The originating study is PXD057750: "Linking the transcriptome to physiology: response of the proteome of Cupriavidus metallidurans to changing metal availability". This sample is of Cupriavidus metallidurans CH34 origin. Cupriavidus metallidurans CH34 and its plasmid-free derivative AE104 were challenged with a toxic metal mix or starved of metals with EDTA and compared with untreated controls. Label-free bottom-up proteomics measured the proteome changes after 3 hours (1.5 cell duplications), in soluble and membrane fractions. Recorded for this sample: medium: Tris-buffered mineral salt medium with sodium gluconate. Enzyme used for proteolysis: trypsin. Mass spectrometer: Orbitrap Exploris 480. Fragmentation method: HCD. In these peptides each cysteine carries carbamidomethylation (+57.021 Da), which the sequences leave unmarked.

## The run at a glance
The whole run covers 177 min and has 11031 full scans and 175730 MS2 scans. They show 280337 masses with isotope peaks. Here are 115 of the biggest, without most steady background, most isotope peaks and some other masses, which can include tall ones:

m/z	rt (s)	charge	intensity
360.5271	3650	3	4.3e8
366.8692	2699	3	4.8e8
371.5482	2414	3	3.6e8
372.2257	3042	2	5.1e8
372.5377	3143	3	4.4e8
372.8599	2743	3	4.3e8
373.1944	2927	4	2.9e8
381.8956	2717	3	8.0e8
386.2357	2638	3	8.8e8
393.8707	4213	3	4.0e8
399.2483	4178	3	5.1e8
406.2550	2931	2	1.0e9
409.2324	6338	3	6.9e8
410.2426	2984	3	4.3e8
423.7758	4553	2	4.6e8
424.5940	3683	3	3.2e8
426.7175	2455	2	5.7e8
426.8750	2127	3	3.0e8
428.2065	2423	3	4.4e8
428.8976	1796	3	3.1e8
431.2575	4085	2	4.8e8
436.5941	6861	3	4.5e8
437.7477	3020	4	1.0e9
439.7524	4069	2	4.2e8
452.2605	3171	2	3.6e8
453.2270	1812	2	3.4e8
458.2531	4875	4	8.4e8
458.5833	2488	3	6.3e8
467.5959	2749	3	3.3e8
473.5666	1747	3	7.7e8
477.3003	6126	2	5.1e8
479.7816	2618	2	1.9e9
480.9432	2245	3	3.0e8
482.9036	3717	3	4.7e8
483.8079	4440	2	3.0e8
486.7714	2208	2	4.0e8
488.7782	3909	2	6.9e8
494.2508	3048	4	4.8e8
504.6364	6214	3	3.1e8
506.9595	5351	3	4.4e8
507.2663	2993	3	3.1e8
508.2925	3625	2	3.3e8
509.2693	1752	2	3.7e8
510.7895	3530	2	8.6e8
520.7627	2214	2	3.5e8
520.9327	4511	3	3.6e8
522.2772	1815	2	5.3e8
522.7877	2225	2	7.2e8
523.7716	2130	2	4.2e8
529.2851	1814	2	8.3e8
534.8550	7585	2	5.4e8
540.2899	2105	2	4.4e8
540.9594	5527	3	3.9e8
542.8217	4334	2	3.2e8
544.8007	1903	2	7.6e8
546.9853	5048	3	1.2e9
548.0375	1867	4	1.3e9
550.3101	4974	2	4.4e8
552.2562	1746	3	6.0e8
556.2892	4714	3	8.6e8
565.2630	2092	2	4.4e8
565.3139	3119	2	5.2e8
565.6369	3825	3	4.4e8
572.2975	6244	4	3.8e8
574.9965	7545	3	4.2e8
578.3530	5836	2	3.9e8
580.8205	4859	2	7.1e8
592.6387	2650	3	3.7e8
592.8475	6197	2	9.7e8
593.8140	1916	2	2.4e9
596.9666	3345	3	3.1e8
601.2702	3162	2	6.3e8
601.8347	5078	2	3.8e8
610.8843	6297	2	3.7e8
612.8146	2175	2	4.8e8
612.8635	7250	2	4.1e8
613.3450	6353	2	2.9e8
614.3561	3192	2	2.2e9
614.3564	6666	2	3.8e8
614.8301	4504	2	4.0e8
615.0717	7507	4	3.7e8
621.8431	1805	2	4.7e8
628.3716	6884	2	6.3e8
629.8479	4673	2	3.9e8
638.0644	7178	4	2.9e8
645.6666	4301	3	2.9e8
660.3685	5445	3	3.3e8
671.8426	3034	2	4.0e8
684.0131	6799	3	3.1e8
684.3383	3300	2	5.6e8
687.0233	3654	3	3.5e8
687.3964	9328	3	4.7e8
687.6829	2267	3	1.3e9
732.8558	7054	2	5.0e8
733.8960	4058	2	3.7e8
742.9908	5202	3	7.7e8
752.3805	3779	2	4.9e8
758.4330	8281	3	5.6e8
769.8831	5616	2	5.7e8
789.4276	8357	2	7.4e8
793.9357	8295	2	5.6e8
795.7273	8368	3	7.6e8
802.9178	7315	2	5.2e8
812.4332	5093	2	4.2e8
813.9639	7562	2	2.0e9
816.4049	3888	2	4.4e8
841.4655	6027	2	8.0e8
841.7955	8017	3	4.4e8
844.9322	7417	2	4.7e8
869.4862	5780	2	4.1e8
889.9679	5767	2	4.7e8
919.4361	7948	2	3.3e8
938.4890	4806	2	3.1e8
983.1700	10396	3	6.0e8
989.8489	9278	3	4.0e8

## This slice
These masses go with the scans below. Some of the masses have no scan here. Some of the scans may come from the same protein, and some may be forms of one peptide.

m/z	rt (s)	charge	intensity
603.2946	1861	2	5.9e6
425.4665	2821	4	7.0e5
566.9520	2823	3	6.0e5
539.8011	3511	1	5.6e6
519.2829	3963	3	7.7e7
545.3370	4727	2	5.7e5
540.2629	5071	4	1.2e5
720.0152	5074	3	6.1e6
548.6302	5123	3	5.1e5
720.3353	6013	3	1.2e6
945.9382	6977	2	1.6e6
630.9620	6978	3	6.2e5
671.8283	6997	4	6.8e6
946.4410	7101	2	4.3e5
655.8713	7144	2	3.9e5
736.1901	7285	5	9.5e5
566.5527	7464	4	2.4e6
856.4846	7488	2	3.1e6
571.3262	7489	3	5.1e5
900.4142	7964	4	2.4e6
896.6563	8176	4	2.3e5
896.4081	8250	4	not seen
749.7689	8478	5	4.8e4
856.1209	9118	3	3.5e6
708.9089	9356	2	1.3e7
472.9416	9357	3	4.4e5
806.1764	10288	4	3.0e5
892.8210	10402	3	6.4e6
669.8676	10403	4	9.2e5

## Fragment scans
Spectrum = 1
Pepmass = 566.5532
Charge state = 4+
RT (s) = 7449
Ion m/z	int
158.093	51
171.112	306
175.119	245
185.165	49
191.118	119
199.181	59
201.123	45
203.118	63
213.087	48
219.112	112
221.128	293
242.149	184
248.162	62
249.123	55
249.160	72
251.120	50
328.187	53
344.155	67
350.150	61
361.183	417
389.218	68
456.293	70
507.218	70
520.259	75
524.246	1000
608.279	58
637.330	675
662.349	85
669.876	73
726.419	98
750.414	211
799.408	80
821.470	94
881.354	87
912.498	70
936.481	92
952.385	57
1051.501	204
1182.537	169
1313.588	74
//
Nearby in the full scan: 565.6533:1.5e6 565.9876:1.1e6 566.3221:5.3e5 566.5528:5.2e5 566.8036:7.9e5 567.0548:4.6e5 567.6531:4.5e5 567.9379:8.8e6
Sequence: not identified

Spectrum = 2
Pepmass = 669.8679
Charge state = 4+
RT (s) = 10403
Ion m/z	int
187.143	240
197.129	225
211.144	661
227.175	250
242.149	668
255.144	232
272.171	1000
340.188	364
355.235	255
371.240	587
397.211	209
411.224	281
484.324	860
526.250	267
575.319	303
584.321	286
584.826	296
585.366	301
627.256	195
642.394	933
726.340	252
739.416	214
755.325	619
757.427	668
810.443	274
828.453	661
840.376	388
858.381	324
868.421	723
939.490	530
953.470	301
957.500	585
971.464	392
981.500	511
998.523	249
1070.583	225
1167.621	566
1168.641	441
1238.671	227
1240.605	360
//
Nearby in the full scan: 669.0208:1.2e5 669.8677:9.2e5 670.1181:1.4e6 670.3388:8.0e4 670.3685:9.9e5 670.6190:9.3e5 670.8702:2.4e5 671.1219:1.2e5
Sequence: EATLDDVGGILQLIAPLEADGTLVPR (0.99)
Fragment ions: {"internal-VP": 197.129, "internal-PL": 211.144, "internal-IL": 227.175, "internal-LQ": 242.149, "y2-NH3": 255.144, "y2": 272.171, "internal-PLE": 340.188, "internal-ILQ": 355.235, "y3": 371.240, "b4-H2O": 397.211, "internal-APLE": 411.224, "y4": 484.324, "internal-PLEAD": 526.250, "y11-H2O++": 575.319, "y11++": 584.321, "y11++ isotope": 584.826, "y5": 585.366, "b6-H2O": 627.256, "y6": 642.394, "y7-H2O": 739.416, "y7": 757.427, "y8-H2O": 810.443, "y8": 828.453, "b9-H2O": 840.376, "b9": 858.381, "y9-H2O": 939.490, "y9": 957.500, "b10": 971.464, "y10": 1070.583, "y12": 1238.671}

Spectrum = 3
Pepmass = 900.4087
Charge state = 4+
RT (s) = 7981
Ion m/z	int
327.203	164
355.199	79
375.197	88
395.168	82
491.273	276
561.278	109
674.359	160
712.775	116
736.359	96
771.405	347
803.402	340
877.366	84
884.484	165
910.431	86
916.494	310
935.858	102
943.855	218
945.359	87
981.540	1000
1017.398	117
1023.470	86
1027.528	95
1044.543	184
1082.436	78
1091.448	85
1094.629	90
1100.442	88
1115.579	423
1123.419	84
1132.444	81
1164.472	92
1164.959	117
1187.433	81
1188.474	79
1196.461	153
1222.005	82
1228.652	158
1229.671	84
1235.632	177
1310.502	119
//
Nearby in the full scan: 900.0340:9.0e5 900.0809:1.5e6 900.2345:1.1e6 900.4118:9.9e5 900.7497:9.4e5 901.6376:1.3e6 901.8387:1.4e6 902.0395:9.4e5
Sequence: EAGHGM[Oxidation]GPCM[Oxidation]LHNPSYDFNDELLPIGSSFFVK (0.90)
Fragment ions: {"internal-PIGS": 355.199, "b4": 395.168, "y9++": 491.273, "b13++": 712.775, "y7": 771.405, "y8": 884.484, "b17++": 943.855, "y9": 981.540, "b18++": 1017.398, "y10": 1094.629, "b20-NH3++": 1123.419, "b21-H2O++": 1187.433, "b21++": 1196.461, "b12": 1310.502}

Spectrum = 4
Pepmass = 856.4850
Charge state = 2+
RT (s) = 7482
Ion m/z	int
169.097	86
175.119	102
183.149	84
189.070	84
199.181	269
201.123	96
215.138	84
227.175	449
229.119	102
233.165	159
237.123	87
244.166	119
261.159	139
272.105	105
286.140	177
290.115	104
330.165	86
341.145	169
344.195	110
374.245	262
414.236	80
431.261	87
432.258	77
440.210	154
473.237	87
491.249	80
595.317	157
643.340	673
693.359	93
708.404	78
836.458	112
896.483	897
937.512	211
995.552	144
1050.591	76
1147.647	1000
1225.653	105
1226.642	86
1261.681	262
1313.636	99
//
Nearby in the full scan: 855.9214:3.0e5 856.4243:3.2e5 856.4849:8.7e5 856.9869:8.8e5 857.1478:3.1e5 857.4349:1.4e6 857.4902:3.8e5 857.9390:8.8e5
Sequence: LIFITEVPGVPDQVGK (0.90)
Fragment ions: {"a2": 199.181, "b2": 227.175, "internal-TEV": 330.165, "internal-PDQ": 341.145, "b3": 374.245, "y4-NH3": 414.236, "y4": 431.261, "internal-FITE": 491.249, "y6": 643.340, "y9": 896.483, "y10": 995.552}

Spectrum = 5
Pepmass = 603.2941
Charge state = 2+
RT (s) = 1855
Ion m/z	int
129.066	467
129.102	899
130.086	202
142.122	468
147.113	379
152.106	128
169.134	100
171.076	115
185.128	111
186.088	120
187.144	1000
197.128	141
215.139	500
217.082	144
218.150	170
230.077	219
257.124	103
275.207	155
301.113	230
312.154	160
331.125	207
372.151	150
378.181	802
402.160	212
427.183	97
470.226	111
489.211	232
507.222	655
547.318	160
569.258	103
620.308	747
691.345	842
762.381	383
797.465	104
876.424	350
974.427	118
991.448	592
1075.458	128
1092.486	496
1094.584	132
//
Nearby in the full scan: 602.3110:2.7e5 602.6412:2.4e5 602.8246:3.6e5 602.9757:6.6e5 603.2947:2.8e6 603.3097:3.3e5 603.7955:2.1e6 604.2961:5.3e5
Sequence: ITDNAALECAK (0.99)
Fragment ions: {"y1-H2O": 129.102, "y1-NH3": 130.086, "y1": 147.113, "internal-AL": 185.128, "internal-NA": 186.088, "a2": 187.144, "b2-H2O": 197.128, "b2": 215.139, "internal-TD": 217.082, "y2": 218.150, "internal-DN": 230.077, "internal-NAA": 257.124, "internal-DNA": 301.113, "b3-H2O": 312.154, "internal-TDN": 331.125, "internal-DNAA": 372.151, "y3": 378.181, "internal-TDNA": 402.160, "b4-NH3": 427.183, "y4-H2O": 489.211, "y4": 507.222, "b6-NH3": 569.258, "y5": 620.308, "y6": 691.345, "y7": 762.381, "y8": 876.424, "y9-NH3": 974.427, "y9": 991.448}

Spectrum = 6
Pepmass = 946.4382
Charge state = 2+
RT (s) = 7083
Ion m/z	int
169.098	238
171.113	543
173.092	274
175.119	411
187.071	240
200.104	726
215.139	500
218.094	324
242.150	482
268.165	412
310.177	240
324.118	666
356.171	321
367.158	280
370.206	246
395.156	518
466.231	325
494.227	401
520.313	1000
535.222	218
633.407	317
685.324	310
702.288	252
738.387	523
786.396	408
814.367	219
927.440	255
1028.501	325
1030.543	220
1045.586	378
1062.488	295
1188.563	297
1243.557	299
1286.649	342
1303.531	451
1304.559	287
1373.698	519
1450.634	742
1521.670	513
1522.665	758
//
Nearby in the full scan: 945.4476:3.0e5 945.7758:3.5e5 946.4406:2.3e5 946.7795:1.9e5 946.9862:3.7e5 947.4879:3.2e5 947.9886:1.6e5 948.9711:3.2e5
Sequence: AVAQAFDCTIEFEFSR isolated at M+1 (0.99)
Fragment ions: {"b2": 171.113, "y1": 175.119, "b3": 242.150, "b4": 370.206, "y5": 685.324, "y6": 814.367, "y7": 927.440, "y8": 1028.501, "y11": 1450.634, "y12": 1521.670, "y12 isotope": 1522.665}

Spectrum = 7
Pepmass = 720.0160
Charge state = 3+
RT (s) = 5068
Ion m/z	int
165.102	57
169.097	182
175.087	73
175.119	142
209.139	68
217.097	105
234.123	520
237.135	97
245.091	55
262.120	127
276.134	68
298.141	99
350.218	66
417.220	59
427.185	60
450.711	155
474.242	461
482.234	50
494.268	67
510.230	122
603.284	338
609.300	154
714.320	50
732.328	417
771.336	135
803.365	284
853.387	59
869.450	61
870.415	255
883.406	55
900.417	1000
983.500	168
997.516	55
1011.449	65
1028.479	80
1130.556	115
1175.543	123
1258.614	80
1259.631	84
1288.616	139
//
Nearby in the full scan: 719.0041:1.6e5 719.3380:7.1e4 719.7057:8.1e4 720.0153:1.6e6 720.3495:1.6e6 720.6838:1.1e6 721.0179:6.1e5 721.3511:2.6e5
Sequence: NFDGTVHVIFQPAEEGGGGAR (0.99)
Fragment ions: {"internal-PA": 169.097, "y1": 175.119, "internal-VH-CO": 209.139, "a2": 234.123, "internal-VH": 237.135, "b2-NH3": 245.091, "b2": 262.120, "internal-FQ": 276.134, "internal-PAE": 298.141, "internal-HVI": 350.218, "y5": 417.220, "internal-PAEE": 427.185, "y10++": 450.711, "y6": 474.242, "y7": 603.284, "y8-H2O": 714.320, "y8": 732.328, "b7": 771.336, "y9": 803.365, "b8-NH3": 853.387, "b8": 870.415, "y10": 900.417, "b9": 983.500, "y11-NH3": 1011.449, "y11": 1028.479, "b10": 1130.556, "y12": 1175.543, "b11": 1258.614, "y13": 1288.616}

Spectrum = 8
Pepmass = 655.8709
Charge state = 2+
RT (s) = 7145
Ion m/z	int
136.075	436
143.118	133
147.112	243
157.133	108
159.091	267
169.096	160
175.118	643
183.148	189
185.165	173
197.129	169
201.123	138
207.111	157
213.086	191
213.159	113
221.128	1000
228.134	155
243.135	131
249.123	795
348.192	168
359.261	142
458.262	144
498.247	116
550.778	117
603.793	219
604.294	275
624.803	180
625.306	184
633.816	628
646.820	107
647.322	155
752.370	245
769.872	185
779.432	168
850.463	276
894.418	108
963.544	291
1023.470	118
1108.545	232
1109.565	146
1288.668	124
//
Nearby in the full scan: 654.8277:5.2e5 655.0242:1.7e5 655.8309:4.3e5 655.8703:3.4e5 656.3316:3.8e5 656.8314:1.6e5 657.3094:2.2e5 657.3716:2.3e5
Sequence: TFVIAFSGELVK (0.99)
Fragment ions: {"y1": 147.112, "a2": 221.128, "b2": 249.123, "b3": 348.192, "y3": 359.261, "y7": 779.432, "y8": 850.463, "y9": 963.544}

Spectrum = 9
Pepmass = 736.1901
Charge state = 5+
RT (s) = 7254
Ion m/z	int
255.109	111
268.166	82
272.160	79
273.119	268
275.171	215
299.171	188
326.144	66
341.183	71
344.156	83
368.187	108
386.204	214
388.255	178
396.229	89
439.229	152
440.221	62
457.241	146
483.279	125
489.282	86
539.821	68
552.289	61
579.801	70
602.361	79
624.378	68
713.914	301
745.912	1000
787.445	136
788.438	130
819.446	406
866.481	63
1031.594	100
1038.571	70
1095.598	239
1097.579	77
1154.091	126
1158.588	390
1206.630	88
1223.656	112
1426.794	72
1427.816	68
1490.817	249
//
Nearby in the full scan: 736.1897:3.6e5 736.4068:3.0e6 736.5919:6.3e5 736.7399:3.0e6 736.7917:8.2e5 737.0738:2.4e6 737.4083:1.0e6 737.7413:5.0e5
Sequence: NKRPIDAAVISVTQFHAGDATNIVPDSAWIGGTVR (0.60)
Fragment ions: {"b9++": 483.279, "y5": 489.282, "b10++": 539.821, "y11++": 579.801, "y6": 602.361, "y7": 788.438, "b8": 866.481, "b22++": 1154.091, "y11": 1158.588}
Probable second peptide in the scan: AINSAIFPGIQGGPLM[Oxidation]HVIAGK [z=3] - y3 275.171, b3 299.171, b4 386.204, y4 388.255, b5 457.241, y6 624.378, y10 1038.571, y11 1095.598, y12 1223.656, y15 1490.817

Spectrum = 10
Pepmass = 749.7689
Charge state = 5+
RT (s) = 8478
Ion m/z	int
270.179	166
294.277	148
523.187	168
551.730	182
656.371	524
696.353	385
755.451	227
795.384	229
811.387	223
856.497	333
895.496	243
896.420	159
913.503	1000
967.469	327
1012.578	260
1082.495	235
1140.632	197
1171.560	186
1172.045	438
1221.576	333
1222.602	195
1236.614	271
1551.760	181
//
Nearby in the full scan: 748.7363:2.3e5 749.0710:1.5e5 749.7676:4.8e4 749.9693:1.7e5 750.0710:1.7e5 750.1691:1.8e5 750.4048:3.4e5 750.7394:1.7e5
Sequence: IADFPHNLPEAVVAIEDDRFYLHDGVDYVGAMR (0.60)
Fragment ions: {"y6": 696.353, "b7": 795.384, "y7": 811.387, "y9": 967.469, "y10": 1082.495, "y20++": 1171.560}

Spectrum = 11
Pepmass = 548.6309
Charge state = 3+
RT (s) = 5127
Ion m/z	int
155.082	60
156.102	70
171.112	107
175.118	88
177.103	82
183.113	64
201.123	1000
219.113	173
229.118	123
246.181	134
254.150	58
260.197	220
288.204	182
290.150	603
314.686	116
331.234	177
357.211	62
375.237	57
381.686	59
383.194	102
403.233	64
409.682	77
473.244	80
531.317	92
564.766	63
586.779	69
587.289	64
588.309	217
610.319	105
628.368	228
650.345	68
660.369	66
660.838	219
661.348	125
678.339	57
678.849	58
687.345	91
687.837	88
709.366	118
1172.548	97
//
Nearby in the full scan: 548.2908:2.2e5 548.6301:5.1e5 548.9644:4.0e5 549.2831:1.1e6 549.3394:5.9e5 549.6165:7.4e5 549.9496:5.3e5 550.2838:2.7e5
Sequence: IDKVPFDQIGQDLR (0.70)
Fragment ions: {"y1": 175.118, "a2": 201.123, "b2": 229.118, "y2": 288.204, "b3": 357.211, "y3": 403.233, "y5": 588.309, "b12++": 678.849}

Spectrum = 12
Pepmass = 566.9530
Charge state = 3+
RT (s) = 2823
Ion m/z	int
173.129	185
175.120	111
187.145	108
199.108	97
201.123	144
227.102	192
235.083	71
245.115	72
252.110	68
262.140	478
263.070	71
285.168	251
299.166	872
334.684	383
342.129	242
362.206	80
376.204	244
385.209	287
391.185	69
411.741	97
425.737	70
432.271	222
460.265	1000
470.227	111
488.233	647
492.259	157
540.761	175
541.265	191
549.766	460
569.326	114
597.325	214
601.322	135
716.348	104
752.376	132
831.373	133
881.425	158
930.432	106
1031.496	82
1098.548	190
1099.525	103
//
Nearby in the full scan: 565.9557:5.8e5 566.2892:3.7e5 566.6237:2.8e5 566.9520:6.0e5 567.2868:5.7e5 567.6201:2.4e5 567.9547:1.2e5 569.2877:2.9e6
Sequence: RGFVHATVDDLPEDK (0.99)
Fragment ions: {"internal-TV-CO": 173.129, "internal-PE-CO": 199.108, "internal-TV": 201.123, "internal-PE": 227.102, "y2-NH3": 245.115, "y2": 262.140, "b5++": 299.166, "b6++": 334.684, "internal-PED": 342.129, "b7-H2O++": 376.204, "b7++": 385.209, "y3": 391.185, "b8-H2O++": 425.737, "a4": 432.271, "b4": 460.265, "y4-H2O": 470.227, "y4": 488.233, "b9++": 492.259, "b10-H2O++": 540.761, "b10-NH3++": 541.265, "b10++": 549.766, "a5": 569.326, "b5": 597.325, "y5": 601.322, "y6": 716.348, "b7-NH3": 752.376, "y7": 831.373, "y8": 930.432, "y9": 1031.496, "b10": 1098.548}

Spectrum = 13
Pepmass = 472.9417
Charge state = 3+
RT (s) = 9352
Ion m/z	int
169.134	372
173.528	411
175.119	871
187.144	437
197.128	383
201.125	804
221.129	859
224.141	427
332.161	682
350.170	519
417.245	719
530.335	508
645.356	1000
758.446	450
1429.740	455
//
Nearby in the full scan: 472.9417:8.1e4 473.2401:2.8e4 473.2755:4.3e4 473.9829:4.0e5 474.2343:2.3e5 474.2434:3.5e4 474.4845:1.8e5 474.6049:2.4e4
Sequence: TFTIPVLDLIER (0.99)
Fragment ions: {"internal-PV-CO": 169.134, "y1": 175.119, "internal-PV": 197.128, "a2": 221.129, "b3-H2O": 332.161, "b3": 350.170, "y3": 417.245, "y4": 530.335, "y5": 645.356, "y6": 758.446}

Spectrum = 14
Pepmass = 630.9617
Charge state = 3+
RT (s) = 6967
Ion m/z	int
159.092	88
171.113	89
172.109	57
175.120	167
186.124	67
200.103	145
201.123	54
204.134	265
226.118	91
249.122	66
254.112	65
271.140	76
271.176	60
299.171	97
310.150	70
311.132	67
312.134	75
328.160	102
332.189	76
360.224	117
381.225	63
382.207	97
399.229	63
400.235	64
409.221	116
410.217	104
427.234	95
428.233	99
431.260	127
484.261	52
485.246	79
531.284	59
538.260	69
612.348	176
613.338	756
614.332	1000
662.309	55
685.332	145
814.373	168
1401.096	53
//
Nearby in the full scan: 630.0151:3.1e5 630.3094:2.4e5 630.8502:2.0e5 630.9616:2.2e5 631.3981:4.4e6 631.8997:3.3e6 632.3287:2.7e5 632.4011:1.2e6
Sequence: AVAQAFDCTIEFEFSR (0.90)
Fragment ions: {"b2": 171.113, "y1": 175.120, "y3": 409.221, "y4": 538.260, "y5": 685.332, "y6": 814.373}

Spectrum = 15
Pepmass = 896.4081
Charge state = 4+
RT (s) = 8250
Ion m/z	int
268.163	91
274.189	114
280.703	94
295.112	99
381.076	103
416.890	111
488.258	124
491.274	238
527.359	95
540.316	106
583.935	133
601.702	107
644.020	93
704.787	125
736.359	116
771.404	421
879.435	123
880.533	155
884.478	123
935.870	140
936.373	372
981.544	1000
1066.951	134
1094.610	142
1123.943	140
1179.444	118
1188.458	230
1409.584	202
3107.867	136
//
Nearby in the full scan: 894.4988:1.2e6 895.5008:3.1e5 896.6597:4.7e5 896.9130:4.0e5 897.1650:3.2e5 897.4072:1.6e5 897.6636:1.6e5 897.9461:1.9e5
Against scan 3, this peptide measures about 16.00 Da lighter. Shared peaks include scan 3's y7, y8, y9, y9++ and y10. Shifted by that mass, divided by the ion's charge: that scan's b13++ to 704.787, b17++ to 935.870, b21++ to 1188.458.
Sequence: EAGHGM[Oxidation]GPCMLHNPSYDFNDELLPIGSSFFVK (0.55); else EAGHGMGPCM[Oxidation]LHNPSYDFNDELLPIGSSFFVK (0.35)
Fragment ions for the first candidate: {"internal-PIG": 268.163, "y9++": 491.274, "y4": 540.316, "b13++": 704.787, "y7": 771.404, "y8": 884.478, "b17++": 935.870, "y9": 981.544, "y10": 1094.610, "b20++": 1123.943, "b21-H2O++": 1179.444, "b21++": 1188.458}

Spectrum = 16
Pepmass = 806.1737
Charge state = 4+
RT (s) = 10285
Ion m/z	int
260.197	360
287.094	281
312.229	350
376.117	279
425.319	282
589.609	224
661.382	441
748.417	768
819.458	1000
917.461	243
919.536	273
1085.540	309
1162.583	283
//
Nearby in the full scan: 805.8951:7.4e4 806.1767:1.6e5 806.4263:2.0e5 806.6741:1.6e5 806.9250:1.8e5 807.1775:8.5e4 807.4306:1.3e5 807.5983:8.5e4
Sequence: VVLLSPLGFSPTGQAFNLSMEDVASATASALK (0.60)
Fragment ions: {"y2": 260.197, "b3": 312.229, "internal-MED": 376.117, "b4": 425.319, "y7": 661.382, "y8": 748.417, "y9": 819.458, "y12": 1162.583}

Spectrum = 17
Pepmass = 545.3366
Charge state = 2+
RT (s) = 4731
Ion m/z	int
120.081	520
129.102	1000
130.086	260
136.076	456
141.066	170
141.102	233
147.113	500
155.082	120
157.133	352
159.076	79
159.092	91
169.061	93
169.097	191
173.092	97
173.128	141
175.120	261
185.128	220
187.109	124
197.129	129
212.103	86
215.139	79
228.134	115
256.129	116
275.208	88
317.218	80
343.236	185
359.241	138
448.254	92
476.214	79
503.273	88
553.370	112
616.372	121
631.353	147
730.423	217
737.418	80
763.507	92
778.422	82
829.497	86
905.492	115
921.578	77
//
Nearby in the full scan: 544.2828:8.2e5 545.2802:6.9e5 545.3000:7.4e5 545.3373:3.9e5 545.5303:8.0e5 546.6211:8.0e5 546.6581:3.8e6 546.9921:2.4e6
Sequence: PASAPLPLPVK (0.99)
Fragment ions: {"y1-H2O": 129.102, "y1-NH3": 130.086, "a2": 141.102, "y1": 147.113, "b2": 169.097, "a3": 228.134, "b3": 256.129, "y3": 343.236, "y5": 553.370, "y7": 763.507, "y9": 921.578}

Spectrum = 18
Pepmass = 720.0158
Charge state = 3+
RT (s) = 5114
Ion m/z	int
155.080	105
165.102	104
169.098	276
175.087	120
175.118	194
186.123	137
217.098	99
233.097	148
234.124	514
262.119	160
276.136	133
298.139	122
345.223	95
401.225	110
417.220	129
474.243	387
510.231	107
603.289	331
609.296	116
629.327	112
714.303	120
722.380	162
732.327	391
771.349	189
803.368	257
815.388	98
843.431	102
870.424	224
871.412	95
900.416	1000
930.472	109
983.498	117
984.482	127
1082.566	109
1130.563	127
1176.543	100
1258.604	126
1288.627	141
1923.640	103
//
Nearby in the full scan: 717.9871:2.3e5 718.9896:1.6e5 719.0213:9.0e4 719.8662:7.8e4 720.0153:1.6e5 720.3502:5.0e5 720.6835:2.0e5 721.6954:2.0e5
Same precursor as scan 7. Recurring here: scan 7's y1, y5, y6, y7, y8, y9, y10 and y13.
Sequence: NFDGTVHVIFQPAEEGGGGAR (0.99)
Fragment ions: {"internal-PA": 169.098, "y1": 175.118, "a2": 234.124, "b2": 262.119, "internal-FQ": 276.136, "internal-PAE": 298.139, "y5": 417.220, "y6": 474.243, "y7": 603.289, "y8": 732.327, "b7": 771.349, "y9": 803.368, "b8": 870.424, "b16++": 871.412, "y10": 900.416, "b9": 983.498, "b10": 1130.563, "b11": 1258.604, "y13": 1288.627}

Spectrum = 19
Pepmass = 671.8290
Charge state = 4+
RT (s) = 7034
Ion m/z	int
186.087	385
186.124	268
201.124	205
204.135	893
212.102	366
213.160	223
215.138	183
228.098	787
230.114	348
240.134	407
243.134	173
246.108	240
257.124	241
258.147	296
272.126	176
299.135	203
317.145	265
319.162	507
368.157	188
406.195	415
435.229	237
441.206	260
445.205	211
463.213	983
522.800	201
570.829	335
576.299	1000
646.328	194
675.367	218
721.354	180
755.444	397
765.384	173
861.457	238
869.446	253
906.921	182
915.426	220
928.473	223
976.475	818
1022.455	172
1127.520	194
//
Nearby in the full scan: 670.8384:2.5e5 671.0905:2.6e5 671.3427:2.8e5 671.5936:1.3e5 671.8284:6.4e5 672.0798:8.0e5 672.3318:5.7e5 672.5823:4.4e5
Sequence: unidentified

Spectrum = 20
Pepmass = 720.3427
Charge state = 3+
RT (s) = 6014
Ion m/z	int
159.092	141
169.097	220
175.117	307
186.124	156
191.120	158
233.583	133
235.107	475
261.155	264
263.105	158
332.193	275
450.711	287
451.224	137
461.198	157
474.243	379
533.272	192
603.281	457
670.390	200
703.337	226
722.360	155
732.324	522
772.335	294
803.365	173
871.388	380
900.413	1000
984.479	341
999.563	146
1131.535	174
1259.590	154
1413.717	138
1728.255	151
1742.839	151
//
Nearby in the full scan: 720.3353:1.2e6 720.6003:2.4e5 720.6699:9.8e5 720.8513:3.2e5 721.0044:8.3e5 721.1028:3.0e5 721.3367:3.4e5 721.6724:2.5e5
Compared with scan 7, this peptide measures about 0.98 Da heavier. Shared peaks include scan 7's y1, y6, y7, y8, y9, y10 and y10++. Moved by the same mass: that scan's b2 to 263.105, b8 to 871.388, b9 to 984.479, b10 to 1131.535, b11 to 1259.590.
Sequence: N[Deamidated]FDGTVHVIFQPAEEGGGGAR (0.98)
Fragment ions: {"internal-PA": 169.097, "y1": 175.117, "a2": 235.107, "b2": 263.105, "y10++": 450.711, "y6": 474.243, "y7": 603.281, "y8": 732.324, "b7": 772.335, "y9": 803.365, "b8": 871.388, "y10": 900.413, "b9": 984.479, "b10": 1131.535, "b11": 1259.590}

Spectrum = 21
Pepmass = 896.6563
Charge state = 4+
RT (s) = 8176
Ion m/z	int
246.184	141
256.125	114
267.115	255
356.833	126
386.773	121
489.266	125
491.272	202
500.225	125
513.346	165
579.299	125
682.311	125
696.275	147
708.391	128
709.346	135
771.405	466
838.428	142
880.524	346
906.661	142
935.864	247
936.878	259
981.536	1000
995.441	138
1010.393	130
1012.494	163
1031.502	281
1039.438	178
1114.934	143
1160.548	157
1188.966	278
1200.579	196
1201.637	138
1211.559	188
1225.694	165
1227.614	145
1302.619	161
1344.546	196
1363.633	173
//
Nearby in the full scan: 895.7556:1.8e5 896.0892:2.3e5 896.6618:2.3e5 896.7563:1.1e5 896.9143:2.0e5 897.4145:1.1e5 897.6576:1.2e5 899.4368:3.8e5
Sequence: EAGHGM[Oxidation]GPCMLHNPSYDFN[Deamidated]DELLPIGSSFFVK (0.25); else EAGHGM[Oxidation]GPCMLHNPSYDFNDELLPIGSSFFVK isolated at M+1 (0.15); else EAGHGMGPCM[Oxidation]LHNPSYDFNDELLPIGSSFFVK isolated at M+1 (0.10); else EAGHGM[Oxidation]GPCMLHN[Deamidated]PSYDFNDELLPIGSSFFVK (0.05)
Fragment ions for the first candidate: {"y2": 246.184, "y9++": 491.272, "b13-NH3++": 696.275, "y7": 771.405, "b17++": 935.864, "y9": 981.536, "y18-NH3++": 1031.502, "b21++": 1188.966}

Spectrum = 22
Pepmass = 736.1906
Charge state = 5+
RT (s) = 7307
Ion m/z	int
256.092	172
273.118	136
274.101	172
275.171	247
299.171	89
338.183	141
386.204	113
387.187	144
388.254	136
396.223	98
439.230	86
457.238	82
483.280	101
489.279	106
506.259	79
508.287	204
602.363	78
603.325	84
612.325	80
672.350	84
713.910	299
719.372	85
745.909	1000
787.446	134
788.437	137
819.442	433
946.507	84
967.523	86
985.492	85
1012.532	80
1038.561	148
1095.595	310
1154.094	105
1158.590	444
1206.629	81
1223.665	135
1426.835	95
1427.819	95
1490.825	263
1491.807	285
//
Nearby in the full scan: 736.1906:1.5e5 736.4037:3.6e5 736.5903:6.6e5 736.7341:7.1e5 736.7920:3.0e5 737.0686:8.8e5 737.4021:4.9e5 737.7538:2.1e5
Sequence: NKRPIDAAVISVTQFHAGDATNIVPDSAWIGGTVR (0.60)
Fragment ions: {"b9++": 483.280, "y5": 489.279, "y6": 602.363, "y7": 788.437, "y9": 946.507, "b22++": 1154.094, "y11": 1158.590}

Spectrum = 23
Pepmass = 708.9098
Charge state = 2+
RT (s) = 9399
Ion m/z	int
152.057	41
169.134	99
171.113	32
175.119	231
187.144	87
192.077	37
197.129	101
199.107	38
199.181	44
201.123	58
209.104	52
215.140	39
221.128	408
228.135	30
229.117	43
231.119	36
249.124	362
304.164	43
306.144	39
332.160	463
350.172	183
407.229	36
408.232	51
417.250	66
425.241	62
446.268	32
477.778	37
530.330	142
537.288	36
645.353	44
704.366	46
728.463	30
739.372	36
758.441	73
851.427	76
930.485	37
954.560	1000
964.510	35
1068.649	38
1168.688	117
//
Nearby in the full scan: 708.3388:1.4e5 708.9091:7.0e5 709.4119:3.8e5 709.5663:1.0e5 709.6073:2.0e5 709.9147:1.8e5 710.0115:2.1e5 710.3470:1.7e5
The same neutral mass as scan 13, at another charge. Shared peaks include scan 13's b3, y1, y3, y4, y5 and y6.
Sequence: TFTIPVLDLIER (0.99)
Fragment ions: {"internal-PV-CO": 169.134, "y1": 175.119, "internal-TI-CO": 187.144, "internal-PV": 197.129, "internal-LD-CO": 201.123, "internal-TI": 215.140, "a2": 221.128, "internal-LD": 229.117, "b2": 249.124, "y2": 304.164, "b3-H2O": 332.160, "b3": 350.172, "y3": 417.250, "internal-PVLD": 425.241, "y8++": 477.778, "y4": 530.330, "y5": 645.353, "y6": 758.441, "y8": 954.560, "y10": 1168.688}

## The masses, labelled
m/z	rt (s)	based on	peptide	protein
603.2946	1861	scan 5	ITDNAALECAK	argAB
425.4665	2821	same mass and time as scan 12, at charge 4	RGFVHATVDDLPEDK	argAB
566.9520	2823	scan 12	RGFVHATVDDLPEDK	argAB
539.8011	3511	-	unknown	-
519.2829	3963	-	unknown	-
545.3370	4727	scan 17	PASAPLPLPVK	argAB
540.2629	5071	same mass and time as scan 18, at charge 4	NFDGTVHVIFQPAEEGGGGAR	hipO
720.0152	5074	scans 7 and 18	NFDGTVHVIFQPAEEGGGGAR	hipO
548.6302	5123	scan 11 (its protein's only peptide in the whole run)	IDKVPFDQIGQDLR (uncertain)	pqiB, if the peptide is right (rests on one peptide)
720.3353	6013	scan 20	N[Deamidated]FDGTVHVIFQPAEEGGGGAR	hipO
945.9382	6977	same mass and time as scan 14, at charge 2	AVAQAFDCTIEFEFSR	hipO
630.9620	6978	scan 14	AVAQAFDCTIEFEFSR	hipO
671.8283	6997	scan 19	unknown	-
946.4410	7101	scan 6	AVAQAFDCTIEFEFSR isolated at M+1	hipO
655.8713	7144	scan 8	TFVIAFSGELVK	argAB
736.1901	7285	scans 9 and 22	NKRPIDAAVISVTQFHAGDATNIVPDSAWIGGTVR (uncertain)	hipO, if the peptide is right
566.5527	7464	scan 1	unknown	-
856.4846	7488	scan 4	LIFITEVPGVPDQVGK	argAB
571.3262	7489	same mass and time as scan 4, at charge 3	LIFITEVPGVPDQVGK	argAB
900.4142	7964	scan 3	EAGHGM[Oxidation]GPCM[Oxidation]LHNPSYDFNDELLPIGSSFFVK	hipO
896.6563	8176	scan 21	EAGHGM[Oxidation]GPCMLHNPSYDFN[Deamidated]DELLPIGSSFFVK (only a guess)	hipO, if the peptide is right
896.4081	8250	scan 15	EAGHGM[Oxidation]GPCMLHNPSYDFNDELLPIGSSFFVK (site uncertain)	hipO
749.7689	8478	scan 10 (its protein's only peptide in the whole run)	IADFPHNLPEAVVAIEDDRFYLHDGVDYVGAMR (uncertain)	Bifunctional transglycosylase and transpeptidase (Q1LQY2), if the peptide is right (rests on one peptide)
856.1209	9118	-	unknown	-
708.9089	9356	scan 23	TFTIPVLDLIER	hipO
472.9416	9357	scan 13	TFTIPVLDLIER	hipO
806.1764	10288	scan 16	VVLLSPLGFSPTGQAFNLSMEDVASATASALK (uncertain)	argAB, if the peptide is right
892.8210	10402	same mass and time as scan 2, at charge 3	EATLDDVGGILQLIAPLEADGTLVPR	argAB
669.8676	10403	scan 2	EATLDDVGGILQLIAPLEADGTLVPR	argAB

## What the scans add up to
- Scans 2, 4, 5, 8, 12 and 17: 6 peptides of Amino-acid acetyltransferase (argAB, Q1LLM7). These scans cover residues 14-24, 67-78, 128-138, 245-260, 336-361 and 447-461 of its 478 residues. Scan 16 may belong here too.
- Scans 3, 6, 7, 13, 14, 15, 18, 20 and 23: 4 peptides of Hippurate hydrolase (Benzoylglycine amidohydrolase) (Hippuricase) (hipO, Q1LIJ5). These scans cover residues 122-142, 259-270, 278-293 and 357-388 of its 397 residues. Scans 9, 21 and 22 may belong here too.